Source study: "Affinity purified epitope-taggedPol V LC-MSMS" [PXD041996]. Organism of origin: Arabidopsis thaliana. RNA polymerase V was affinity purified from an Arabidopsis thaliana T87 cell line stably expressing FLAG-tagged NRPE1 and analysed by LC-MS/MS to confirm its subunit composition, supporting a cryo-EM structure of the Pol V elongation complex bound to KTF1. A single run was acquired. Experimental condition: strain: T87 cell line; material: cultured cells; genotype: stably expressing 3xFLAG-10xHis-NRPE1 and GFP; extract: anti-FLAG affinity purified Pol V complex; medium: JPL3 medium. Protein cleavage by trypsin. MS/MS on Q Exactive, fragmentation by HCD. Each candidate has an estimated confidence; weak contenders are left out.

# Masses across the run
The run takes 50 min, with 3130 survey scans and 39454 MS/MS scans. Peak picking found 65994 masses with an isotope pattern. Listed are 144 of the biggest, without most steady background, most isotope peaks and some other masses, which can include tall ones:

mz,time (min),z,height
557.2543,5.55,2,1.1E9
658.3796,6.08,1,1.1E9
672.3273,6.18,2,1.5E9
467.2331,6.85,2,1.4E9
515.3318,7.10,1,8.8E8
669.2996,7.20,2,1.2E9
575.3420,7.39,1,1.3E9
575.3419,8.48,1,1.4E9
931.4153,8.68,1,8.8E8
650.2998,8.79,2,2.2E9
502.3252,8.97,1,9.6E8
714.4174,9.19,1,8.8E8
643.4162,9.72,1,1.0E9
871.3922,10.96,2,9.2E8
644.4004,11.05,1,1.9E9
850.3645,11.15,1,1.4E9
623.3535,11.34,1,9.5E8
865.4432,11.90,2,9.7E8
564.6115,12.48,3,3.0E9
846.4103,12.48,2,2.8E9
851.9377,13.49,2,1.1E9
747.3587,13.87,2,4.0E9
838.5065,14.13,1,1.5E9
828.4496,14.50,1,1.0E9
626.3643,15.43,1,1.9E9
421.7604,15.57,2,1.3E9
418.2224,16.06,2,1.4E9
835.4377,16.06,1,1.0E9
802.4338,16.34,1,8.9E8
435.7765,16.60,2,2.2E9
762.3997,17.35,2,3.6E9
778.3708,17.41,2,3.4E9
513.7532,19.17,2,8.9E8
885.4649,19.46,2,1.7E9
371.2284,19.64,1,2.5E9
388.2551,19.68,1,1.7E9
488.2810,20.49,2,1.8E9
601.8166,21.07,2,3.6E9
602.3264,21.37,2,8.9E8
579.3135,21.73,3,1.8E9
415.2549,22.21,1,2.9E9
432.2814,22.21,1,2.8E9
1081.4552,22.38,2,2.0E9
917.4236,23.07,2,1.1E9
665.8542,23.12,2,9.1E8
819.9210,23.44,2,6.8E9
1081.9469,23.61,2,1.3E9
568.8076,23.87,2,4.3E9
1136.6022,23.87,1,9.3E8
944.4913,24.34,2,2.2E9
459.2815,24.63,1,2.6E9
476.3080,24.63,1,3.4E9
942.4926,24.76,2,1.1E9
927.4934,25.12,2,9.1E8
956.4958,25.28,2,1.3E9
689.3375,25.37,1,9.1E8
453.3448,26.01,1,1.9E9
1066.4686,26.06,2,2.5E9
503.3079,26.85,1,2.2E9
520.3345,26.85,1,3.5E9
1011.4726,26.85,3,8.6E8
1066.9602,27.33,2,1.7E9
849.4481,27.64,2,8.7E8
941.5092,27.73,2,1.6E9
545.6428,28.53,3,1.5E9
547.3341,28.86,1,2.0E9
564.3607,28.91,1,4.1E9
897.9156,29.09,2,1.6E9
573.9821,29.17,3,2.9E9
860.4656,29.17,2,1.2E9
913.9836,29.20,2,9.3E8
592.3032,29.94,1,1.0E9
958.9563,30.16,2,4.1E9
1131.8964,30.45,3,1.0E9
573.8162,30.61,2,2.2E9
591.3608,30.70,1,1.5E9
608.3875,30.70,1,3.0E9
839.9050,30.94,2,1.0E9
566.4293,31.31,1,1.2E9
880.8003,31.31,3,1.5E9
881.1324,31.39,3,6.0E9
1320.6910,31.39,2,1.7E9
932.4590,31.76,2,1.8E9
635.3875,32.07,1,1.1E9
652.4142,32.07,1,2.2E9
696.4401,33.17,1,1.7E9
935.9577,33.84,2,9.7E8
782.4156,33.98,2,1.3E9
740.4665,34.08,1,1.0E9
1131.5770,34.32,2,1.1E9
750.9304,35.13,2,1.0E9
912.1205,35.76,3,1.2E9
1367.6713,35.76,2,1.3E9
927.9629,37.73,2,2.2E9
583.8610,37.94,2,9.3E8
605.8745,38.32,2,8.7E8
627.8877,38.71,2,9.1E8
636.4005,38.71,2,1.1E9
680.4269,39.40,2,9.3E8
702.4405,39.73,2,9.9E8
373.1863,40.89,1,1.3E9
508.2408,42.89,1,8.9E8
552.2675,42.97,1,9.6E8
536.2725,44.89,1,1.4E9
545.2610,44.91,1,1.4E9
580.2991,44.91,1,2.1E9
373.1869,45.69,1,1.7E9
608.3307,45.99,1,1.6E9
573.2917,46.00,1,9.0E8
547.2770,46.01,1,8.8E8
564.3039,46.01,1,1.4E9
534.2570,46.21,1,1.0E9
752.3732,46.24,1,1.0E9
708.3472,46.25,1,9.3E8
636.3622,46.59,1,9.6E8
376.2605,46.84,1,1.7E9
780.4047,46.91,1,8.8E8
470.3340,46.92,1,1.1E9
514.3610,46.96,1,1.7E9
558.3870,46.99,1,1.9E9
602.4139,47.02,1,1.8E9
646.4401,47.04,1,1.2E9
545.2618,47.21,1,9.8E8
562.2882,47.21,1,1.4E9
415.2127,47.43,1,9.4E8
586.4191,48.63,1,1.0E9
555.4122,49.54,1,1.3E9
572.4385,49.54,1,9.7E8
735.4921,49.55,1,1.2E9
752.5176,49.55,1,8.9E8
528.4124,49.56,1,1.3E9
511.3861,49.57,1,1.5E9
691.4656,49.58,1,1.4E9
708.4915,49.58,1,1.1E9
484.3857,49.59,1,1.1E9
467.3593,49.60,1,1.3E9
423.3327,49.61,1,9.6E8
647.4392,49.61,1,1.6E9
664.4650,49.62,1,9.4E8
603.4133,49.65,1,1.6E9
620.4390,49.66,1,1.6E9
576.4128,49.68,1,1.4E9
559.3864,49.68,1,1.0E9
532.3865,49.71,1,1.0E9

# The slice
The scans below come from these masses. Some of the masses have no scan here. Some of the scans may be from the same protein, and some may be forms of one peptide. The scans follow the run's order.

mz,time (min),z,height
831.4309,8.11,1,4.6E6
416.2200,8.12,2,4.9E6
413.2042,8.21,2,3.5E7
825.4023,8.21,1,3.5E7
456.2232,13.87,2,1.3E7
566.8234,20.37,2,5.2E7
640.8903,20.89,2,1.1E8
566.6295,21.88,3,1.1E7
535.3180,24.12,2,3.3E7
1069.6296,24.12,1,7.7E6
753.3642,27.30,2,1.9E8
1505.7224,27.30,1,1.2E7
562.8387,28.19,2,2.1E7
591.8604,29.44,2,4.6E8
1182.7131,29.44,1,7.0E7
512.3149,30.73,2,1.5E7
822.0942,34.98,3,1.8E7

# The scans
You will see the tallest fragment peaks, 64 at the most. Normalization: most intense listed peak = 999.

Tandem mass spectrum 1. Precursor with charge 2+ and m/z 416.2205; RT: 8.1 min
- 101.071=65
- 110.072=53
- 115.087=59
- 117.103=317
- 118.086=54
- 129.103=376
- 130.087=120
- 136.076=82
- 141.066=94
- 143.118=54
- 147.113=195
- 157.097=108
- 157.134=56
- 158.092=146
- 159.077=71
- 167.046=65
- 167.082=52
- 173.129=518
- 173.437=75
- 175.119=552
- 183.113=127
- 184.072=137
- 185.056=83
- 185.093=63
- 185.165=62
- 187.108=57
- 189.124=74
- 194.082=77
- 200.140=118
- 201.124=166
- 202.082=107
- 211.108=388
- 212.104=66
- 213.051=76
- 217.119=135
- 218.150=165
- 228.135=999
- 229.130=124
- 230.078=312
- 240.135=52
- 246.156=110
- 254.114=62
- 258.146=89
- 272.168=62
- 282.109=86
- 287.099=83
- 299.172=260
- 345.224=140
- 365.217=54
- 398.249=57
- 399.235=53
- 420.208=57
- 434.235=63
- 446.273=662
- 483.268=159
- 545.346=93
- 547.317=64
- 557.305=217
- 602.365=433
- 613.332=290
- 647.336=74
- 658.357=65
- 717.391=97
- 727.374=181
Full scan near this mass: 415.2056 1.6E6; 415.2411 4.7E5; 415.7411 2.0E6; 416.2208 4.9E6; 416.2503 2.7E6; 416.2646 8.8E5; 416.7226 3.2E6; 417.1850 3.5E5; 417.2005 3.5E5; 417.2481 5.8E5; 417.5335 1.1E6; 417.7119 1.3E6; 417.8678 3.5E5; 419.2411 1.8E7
Sequence: NDGVTVAR [99%]
Assigned peaks:
y1-NH3	158.092
y1	175.119
a2	202.082
b2-NH3	213.051
y2-NH3	229.130
b2	230.078
int. GVT-H2O	240.135
y2	246.156
int. GVT	258.146
b3	287.099
y3	345.224
y4	446.273
y5	545.346
y6	602.365
y7	717.391

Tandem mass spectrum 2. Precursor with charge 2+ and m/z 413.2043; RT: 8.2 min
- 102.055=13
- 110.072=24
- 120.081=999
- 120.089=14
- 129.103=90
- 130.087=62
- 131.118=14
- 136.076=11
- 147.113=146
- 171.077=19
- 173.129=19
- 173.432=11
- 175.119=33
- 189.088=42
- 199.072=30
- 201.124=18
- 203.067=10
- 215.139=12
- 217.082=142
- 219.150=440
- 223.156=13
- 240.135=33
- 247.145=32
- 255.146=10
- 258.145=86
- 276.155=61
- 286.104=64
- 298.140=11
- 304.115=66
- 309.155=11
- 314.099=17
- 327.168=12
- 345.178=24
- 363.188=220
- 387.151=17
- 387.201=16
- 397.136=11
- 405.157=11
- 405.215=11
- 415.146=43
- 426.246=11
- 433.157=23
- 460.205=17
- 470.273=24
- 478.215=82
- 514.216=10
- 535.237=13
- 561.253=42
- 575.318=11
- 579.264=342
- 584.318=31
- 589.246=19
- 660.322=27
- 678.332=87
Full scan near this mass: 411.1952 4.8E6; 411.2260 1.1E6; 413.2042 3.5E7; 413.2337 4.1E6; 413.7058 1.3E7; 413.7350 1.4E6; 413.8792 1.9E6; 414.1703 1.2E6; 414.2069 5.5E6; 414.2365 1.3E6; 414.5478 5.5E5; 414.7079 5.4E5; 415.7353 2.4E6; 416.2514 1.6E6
Sequence: FVTDSEK [99%]
Assigned peaks:
imm(E)	102.055
imm(F)	120.081
y1-H2O	129.103
y1-NH3	130.087
y1	147.113
int. VT-CO	173.129
int. TD-CO	189.088
int. TD-H2O	199.072
int. VT	201.124
int. DS	203.067
int. TD	217.082
a2	219.150
b2	247.145
y2-H2O	258.145
y2	276.155
int. TDS-H2O	286.104
int. TDS	304.115
y3-H2O	345.178
y3	363.188
int. TDSE	433.157
y4-H2O	460.205
y4	478.215
y5-H2O	561.253
y5	579.264
y6-H2O	660.322
y6	678.332

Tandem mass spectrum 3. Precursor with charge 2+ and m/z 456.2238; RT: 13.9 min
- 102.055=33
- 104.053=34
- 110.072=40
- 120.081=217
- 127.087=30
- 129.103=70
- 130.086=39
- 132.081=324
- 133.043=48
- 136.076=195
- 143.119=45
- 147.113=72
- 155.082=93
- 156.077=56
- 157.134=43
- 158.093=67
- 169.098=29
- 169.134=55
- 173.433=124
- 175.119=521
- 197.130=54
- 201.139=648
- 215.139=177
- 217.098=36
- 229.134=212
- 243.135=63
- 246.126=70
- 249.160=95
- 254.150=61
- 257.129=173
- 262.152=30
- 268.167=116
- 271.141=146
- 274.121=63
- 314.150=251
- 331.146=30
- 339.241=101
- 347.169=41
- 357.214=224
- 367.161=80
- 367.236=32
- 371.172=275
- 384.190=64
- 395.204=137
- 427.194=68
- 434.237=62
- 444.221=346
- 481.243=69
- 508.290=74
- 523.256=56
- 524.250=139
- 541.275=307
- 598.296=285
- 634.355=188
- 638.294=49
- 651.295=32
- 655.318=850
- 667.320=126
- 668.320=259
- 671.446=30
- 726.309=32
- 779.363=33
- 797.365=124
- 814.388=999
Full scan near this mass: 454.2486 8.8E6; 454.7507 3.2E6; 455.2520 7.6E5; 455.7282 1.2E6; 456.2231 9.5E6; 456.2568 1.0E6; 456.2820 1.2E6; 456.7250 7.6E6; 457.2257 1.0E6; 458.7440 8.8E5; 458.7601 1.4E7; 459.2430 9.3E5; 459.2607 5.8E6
Sequence: no confident match

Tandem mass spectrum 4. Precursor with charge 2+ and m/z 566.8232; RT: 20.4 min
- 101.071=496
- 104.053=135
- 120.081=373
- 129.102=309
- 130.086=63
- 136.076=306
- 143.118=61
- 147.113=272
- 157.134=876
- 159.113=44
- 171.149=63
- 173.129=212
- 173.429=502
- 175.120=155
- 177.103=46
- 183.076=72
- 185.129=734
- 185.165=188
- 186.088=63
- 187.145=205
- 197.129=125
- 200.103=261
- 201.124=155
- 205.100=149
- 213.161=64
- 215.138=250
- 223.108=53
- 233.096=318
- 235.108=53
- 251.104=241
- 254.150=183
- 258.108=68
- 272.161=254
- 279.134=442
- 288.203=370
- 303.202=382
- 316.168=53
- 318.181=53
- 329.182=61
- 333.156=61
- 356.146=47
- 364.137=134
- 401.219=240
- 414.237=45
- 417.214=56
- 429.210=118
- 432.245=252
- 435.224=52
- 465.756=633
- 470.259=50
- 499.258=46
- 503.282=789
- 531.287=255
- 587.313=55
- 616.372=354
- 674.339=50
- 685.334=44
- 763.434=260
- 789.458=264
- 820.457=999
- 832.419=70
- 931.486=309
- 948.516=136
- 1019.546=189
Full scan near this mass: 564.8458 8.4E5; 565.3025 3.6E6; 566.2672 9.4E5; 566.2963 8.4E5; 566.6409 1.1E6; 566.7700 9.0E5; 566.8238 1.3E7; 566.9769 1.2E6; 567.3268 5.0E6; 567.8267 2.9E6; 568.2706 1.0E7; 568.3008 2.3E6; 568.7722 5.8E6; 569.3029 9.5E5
Sequence: LAQGFIAEGVK [99%]
Assigned peaks:
imm(Q)	101.071
imm(F)	120.081
y1-H2O	129.102
y1-NH3	130.086
y1	147.113
a2	157.134
b2	185.129
int. QG	186.088
int. AQ	200.103
int. AEG	258.108
y3	303.202
int. GFI	318.181
int. QGF	333.156
y4-H2O	414.237
y4	432.245
y9-H2O 2+	465.756
y5	503.282
y6	616.372
y7	763.434
y8	820.457
y9-NH3	931.486
y9	948.516
y10	1019.546

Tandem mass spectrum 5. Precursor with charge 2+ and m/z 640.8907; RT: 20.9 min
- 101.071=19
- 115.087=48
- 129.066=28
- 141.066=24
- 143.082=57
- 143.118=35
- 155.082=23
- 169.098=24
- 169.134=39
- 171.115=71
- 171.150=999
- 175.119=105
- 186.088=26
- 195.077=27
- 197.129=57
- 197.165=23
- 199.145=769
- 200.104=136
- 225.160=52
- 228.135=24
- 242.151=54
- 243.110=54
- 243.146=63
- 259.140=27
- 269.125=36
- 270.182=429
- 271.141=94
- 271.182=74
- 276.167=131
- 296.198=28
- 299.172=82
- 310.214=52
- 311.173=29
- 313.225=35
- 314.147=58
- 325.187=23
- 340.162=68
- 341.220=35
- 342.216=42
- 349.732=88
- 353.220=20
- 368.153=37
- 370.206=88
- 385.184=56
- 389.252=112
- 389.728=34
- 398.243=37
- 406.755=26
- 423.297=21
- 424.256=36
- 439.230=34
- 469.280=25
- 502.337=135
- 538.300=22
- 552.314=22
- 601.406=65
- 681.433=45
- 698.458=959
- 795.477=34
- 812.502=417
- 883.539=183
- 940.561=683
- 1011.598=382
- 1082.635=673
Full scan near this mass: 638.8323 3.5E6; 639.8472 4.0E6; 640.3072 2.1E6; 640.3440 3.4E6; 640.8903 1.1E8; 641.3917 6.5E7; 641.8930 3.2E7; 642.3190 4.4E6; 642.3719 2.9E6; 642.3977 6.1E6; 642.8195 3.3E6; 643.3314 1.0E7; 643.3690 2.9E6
Sequence: VVAAGANPVLITR [99%]
Assigned peaks:
int. AG-CO	101.071
int. AA-CO	115.087
int. AG	129.066
int. AA	143.082
int. VA-CO	143.118
int. PV-CO	169.134
int. VA	171.115
a2	171.150
y1	175.119
int. AN	186.088
int. PV	197.129
b2	199.145
int. AAG	200.104
int. VAA	242.151
int. GAN	243.110
y2-NH3	259.140
b3	270.182
int. AAGA	271.141
y2	276.167
int. VAAG	299.172
int. PVL	310.214
int. NPV	311.173
a4	313.225
int. AGAN	314.147
int. GANP	340.162
b4	341.220
y6 2+	349.732
y3	389.252
b5	398.243
y7 2+	406.755
int. PVLI	423.297
int. NPVL	424.256
b6	469.280
y4	502.337
y5	601.406
y6-NH3	681.433
y6	698.458
y7-NH3	795.477
y7	812.502
y8	883.539
y9	940.561
y10	1011.598
y11	1082.635

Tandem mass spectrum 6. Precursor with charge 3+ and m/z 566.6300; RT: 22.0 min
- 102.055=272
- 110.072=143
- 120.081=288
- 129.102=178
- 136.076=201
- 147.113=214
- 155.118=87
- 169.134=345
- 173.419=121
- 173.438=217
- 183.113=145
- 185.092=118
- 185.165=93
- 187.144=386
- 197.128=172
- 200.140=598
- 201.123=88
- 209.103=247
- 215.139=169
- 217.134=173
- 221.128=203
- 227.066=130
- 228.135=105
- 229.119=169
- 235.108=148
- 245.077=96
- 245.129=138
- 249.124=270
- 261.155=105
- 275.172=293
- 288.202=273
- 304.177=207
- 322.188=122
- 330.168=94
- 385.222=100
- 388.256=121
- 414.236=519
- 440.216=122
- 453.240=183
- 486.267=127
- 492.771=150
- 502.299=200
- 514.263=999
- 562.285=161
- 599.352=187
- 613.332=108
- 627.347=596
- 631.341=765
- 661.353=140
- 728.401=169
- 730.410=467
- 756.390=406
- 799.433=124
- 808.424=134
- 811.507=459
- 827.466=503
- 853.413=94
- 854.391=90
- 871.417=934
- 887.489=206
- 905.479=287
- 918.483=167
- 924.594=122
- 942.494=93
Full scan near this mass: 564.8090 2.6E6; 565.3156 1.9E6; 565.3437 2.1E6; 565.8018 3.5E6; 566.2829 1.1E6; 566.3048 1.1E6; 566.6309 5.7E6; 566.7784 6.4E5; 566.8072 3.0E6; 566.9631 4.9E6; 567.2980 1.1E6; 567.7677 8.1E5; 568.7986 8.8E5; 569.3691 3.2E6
Sequence: REVELEDPVENIGAK [99%]
Assigned peaks:
imm(E)	102.055
y1-H2O	129.102
y1	147.113
int. PV-CO	169.134
int. PV	197.128
y2-H2O	200.140
y2-NH3	201.123
int. ED-H2O	227.066
int. NI	228.135
int. EV	229.119
int. ED	245.077
b4-NH3 2+	249.124
y3	275.172
b3	385.222
y4	388.256
y8 2+	414.236
int. PVEN	440.216
a4	486.267
y5	502.299
b4	514.263
a5	599.352
y6-H2O	613.332
b5	627.347
y6	631.341
a6	728.401
y7	730.410
b6	756.390
y8	827.466
b7-H2O	853.413
b7-NH3	854.391
b7	871.417
y9	942.494

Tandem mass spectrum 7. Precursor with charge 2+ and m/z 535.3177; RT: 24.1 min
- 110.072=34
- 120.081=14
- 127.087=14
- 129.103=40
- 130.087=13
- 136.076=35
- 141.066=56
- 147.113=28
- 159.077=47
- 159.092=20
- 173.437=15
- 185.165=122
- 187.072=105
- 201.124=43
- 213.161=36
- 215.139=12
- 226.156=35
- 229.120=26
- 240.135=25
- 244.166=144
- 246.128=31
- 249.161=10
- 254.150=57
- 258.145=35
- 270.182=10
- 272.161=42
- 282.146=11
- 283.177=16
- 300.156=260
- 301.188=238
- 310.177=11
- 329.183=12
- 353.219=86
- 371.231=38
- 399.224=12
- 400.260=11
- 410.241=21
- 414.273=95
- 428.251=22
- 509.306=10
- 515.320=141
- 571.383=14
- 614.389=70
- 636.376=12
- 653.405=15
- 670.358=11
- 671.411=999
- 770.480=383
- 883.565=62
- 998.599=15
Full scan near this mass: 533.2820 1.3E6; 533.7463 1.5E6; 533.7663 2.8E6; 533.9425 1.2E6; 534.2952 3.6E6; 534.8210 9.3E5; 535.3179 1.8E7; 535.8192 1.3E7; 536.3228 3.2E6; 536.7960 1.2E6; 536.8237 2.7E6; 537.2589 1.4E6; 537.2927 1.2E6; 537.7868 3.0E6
Sequence: ADLVGVTLGPK [99%]
Assigned peaks:
y1-H2O	129.103
y1-NH3	130.087
y1	147.113
a2	159.077
int. LV-CO	185.165
b2	187.072
int. VT	201.124
int. LV	213.161
int. TL	215.139
y2-H2O	226.156
int. DL	229.120
int. GVT-H2O	240.135
y2	244.166
y5-H2O 2+	249.161
int. GVT	258.145
int. LVG	270.182
a3	272.161
b3-H2O	282.146
y3-H2O	283.177
b3	300.156
y3	301.188
a4	371.231
b4	399.224
y4	414.273
y5	515.320
y6	614.389
y7-H2O	653.405
y7	671.411
y8	770.480
y9	883.565
y10	998.599

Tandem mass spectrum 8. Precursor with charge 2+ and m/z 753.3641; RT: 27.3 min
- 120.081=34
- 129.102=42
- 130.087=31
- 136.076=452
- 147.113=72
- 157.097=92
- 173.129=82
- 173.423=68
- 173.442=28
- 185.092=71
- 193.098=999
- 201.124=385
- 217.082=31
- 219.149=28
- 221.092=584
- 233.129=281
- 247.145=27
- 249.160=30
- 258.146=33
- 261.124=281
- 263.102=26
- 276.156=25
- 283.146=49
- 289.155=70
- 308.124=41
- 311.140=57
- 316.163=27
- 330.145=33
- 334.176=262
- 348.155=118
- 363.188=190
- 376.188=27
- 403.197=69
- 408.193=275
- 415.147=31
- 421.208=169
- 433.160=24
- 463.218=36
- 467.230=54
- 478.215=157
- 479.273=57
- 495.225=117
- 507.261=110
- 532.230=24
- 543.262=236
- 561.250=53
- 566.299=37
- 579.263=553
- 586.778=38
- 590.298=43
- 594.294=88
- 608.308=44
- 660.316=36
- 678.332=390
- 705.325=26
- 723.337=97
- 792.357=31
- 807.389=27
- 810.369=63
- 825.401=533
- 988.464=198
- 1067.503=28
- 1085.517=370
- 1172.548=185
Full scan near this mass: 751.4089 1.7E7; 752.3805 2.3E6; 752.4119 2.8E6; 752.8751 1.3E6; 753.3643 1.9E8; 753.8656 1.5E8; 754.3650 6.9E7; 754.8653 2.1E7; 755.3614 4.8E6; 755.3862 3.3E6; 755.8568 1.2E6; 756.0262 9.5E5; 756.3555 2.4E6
Relative to scan 2, this peptide measures about 680.32 Da heavier. Shared peaks include that scan's y1, y2, y3, y4, y5 and y6.
Sequence: GYISPYFVTDSEK [99%]
Assigned peaks:
imm(F)	120.081
y1-H2O	129.102
y1-NH3	130.087
imm(Y)	136.076
y1	147.113
int. SP-CO	157.097
int. IS-CO	173.129
int. SP	185.092
a2	193.098
int. IS	201.124
int. TD	217.082
int. FV-CO	219.149
b2	221.092
int. PY-CO	233.129
int. FV	247.145
y2-H2O	258.146
int. PY	261.124
y2	276.156
int. YF-CO	283.146
int. YF	311.140
b3-H2O	316.163
int. SPY-H2O	330.145
b3	334.176
int. SPY	348.155
y3	363.188
b4-H2O	403.197
int. PYF	408.193
b4	421.208
int. TDSE	433.160
int. FVTD	463.218
y4	478.215
int. SPYF	495.225
int. PYFV	507.261
y9 2+	543.262
y5-H2O	561.250
y5	579.263
y10 2+	586.778
int. PYFVT	608.308
y6-H2O	660.316
y6	678.332
int. PYFVTD	723.337
y7-H2O	807.389
y7	825.401
y8	988.464
y9-H2O	1067.503
y9	1085.517
y10	1172.548

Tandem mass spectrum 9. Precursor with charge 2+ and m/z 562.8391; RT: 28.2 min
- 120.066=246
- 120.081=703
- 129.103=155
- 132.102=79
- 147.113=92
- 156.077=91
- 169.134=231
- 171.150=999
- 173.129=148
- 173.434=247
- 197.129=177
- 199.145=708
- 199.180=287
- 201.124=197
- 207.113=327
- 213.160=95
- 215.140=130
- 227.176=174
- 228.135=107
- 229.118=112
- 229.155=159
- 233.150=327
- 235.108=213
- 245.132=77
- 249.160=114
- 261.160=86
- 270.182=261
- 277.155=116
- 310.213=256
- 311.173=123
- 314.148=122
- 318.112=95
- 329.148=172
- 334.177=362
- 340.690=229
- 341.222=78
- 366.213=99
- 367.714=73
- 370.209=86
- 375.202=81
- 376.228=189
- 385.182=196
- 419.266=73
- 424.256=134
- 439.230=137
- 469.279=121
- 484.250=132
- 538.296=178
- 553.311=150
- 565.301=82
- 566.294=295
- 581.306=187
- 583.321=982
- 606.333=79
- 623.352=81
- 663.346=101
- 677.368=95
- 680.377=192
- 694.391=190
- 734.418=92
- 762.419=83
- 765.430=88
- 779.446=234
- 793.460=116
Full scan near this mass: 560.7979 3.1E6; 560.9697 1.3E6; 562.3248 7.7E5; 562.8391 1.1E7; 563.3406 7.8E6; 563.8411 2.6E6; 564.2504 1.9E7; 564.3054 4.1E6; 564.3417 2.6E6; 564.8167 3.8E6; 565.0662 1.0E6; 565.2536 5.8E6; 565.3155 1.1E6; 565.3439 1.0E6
Relative to scan 5, this peptide measures about 156.10 Da lighter. Recurring here: scan 5's b2, b3, b4 and b6. Shifted by that mass: scan 5's y2 to 120.066 (y1 here), y3 to 233.150 (y2 here).
Sequence: VVAAGANPVLIT [99%]
Assigned peaks:
y1	120.066
a2	171.150
b2	199.145
y2-H2O	215.140
y2	233.150
b3	270.182
int. PVL	310.213
int. NPV	311.173
int. AGAN	314.148
b4	341.222
int. NPVL	424.256
b6	469.279
b7-NH3	566.294
b7	583.321
b8-NH3	663.346
b8	680.377
b9-NH3	762.419
b9	779.446

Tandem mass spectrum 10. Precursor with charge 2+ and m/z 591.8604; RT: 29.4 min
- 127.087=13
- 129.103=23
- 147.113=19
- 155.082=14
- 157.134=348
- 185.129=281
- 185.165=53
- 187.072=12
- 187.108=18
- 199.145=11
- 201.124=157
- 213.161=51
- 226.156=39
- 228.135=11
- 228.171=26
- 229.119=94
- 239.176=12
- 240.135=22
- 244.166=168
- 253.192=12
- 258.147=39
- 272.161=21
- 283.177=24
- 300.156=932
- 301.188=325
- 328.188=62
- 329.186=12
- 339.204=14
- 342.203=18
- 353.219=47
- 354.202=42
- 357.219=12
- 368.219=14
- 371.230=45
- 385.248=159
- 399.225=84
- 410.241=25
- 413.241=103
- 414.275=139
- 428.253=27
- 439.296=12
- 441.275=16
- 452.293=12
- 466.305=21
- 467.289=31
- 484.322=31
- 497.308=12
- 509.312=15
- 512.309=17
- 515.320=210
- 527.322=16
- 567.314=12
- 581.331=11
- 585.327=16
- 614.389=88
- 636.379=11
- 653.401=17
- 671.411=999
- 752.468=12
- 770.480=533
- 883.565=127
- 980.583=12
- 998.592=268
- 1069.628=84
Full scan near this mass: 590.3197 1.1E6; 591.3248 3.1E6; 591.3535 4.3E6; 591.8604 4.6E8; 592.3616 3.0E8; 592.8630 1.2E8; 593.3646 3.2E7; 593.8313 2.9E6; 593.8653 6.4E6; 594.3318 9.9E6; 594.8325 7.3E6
Against scan 7, this peptide measures about 113.09 Da heavier. Shared peaks include scan 7's y3, y4, y5, y6, y7, y8, y9 and y10. Moved by the same mass: scan 7's b2 to 300.156 (b3 here), b3 to 413.241 (b4 here), b4 to 512.309 (b5 here).
Sequence: LADLVGVTLGPK [99%]
Assigned peaks:
int. GP-CO	127.087
y1-H2O	129.103
y1	147.113
int. GP	155.082
a2	157.134
b2	185.129
int. LV-CO	185.165
int. AD	187.072
int. VT	201.124
int. LV	213.161
y2-H2O	226.156
int. DL	229.119
int. GVT-H2O	240.135
y2	244.166
int. GVT	258.147
a3	272.161
y3-H2O	283.177
b3	300.156
y3	301.188
int. DLV	328.188
int. GVTL	371.230
a4	385.248
int. ADLV	399.225
b4	413.241
y4	414.275
y5-H2O	497.308
b5	512.309
y5	515.320
y6	614.389
y7-H2O	653.401
y7	671.411
y8-H2O	752.468
y8	770.480
y9	883.565
y10-H2O	980.583
y10	998.592
y11	1069.628

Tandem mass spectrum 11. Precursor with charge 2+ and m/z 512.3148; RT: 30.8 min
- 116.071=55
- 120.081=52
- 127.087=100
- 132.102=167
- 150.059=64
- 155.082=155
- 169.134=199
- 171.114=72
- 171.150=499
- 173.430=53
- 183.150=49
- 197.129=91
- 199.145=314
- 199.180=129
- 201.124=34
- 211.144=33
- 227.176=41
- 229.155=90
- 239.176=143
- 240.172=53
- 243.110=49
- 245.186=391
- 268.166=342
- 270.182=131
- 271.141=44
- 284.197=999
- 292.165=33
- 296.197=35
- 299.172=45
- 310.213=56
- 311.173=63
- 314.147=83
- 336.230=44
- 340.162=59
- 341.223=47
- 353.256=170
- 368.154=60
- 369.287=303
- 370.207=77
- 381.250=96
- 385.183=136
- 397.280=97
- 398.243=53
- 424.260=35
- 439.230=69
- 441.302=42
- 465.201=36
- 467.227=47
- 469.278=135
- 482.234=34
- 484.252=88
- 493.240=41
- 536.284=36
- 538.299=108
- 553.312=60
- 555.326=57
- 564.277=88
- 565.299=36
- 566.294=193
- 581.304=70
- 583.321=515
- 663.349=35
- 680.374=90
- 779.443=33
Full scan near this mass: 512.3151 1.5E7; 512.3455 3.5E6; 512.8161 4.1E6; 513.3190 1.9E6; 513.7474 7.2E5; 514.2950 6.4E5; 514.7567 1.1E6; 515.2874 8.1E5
Against scan 9, the neutral mass is about 101.05 Da lighter. Recurring here: that scan's b2, b3, b4, b6, b7, b8 and b9. Shifted by that mass: that scan's y2 to 132.102 (y1 here).
Sequence: VVAAGANPVLI [99%]
Assigned peaks:
y1	132.102
a2	171.150
b2	199.145
y2-H2O	227.176
int. GAN	243.110
y2	245.186
b3	270.182
int. AAGA	271.141
int. VAAG	299.172
int. PVL	310.213
int. NPV	311.173
int. AGAN	314.147
int. GANP	340.162
b4	341.223
b5	398.243
int. NPVL	424.260
b6	469.278
a7	555.326
b7-NH3	566.294
b7	583.321
b8-NH3	663.349
b8	680.374
b9	779.443

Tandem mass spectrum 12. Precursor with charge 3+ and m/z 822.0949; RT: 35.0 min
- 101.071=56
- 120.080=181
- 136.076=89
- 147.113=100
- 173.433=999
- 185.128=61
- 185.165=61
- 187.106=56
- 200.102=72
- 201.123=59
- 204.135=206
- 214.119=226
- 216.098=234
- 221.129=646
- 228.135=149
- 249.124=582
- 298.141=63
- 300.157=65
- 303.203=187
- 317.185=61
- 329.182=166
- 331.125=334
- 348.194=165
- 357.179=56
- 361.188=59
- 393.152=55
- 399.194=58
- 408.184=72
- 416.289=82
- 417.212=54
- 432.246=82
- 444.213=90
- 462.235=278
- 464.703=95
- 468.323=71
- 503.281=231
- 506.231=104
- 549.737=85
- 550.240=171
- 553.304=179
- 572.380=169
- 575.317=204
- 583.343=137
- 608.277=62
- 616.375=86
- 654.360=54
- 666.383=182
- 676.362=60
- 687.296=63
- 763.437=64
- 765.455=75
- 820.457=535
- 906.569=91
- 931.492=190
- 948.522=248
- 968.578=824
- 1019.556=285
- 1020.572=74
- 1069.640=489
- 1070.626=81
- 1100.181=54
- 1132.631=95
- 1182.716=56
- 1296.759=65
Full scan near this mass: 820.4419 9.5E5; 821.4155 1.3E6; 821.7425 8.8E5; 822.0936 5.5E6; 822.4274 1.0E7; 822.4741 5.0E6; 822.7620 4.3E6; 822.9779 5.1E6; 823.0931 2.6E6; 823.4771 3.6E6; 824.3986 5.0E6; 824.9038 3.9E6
Against scan 4, this peptide measures about 1331.63 Da heavier. Recurring here: that scan's y3, y4, y5, y6, y7, y8, y9 and y10.
Sequence: TNDLAGDGTTTSVVLAQGFIAEGVK [98%]
Assigned peaks:
imm(Q)	101.071
imm(F)	120.080
y1	147.113
b2	216.098
int. DLA	300.157
y3	303.203
b3	331.125
int. DLAG	357.179
y4	432.246
b4	444.213
y5	503.281
y6	616.375
b7	687.296
y7	763.437
y8	820.457
y9-NH3	931.492
y9	948.522
y10	1019.556
y11	1132.631

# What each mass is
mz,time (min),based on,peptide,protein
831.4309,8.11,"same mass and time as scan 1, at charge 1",NDGVTVAR,CPN60B1 (or a close relative)
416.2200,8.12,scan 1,NDGVTVAR,CPN60B1 (or a close relative)
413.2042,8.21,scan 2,FVTDSEK,CPN60B1 (or a close relative)
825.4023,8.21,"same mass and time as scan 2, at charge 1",FVTDSEK,CPN60B1 (or a close relative)
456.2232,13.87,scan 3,unassigned,-
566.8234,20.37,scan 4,LAQGFIAEGVK,CPN60B1 (or a close relative)
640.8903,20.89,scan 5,VVAAGANPVLITR,CPN60B1 (or a close relative)
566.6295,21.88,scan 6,REVELEDPVENIGAK,CPN60B1 (or a close relative)
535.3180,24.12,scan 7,ADLVGVTLGPK,CPN60B1 (or a close relative)
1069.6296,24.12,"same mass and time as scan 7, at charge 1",ADLVGVTLGPK,CPN60B1 (or a close relative)
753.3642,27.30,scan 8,GYISPYFVTDSEK,CPN60B1 (or a close relative)
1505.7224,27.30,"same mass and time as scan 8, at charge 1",GYISPYFVTDSEK,CPN60B1 (or a close relative)
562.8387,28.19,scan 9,VVAAGANPVLIT,CPN60B1 (or a close relative)
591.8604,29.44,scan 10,LADLVGVTLGPK,CPN60B1 (or a close relative)
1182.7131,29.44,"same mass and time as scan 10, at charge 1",LADLVGVTLGPK,CPN60B1 (or a close relative)
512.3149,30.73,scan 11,VVAAGANPVLI,CPN60B1 (or a close relative)
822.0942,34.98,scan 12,TNDLAGDGTTTSVVLAQGFIAEGVK,CPN60B1 (or a close relative)

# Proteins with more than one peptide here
- Scans 1, 2, 4, 5, 6, 7, 8, 9, 10, 11 and 12: 11 peptides of Chaperonin 60 subunit beta 1, chloroplastic (CPN60B1, P21240). These scans cover residues 78-89, 106-127, 136-173 and 252-264 of its 600 residues. Each could also come from a close relative.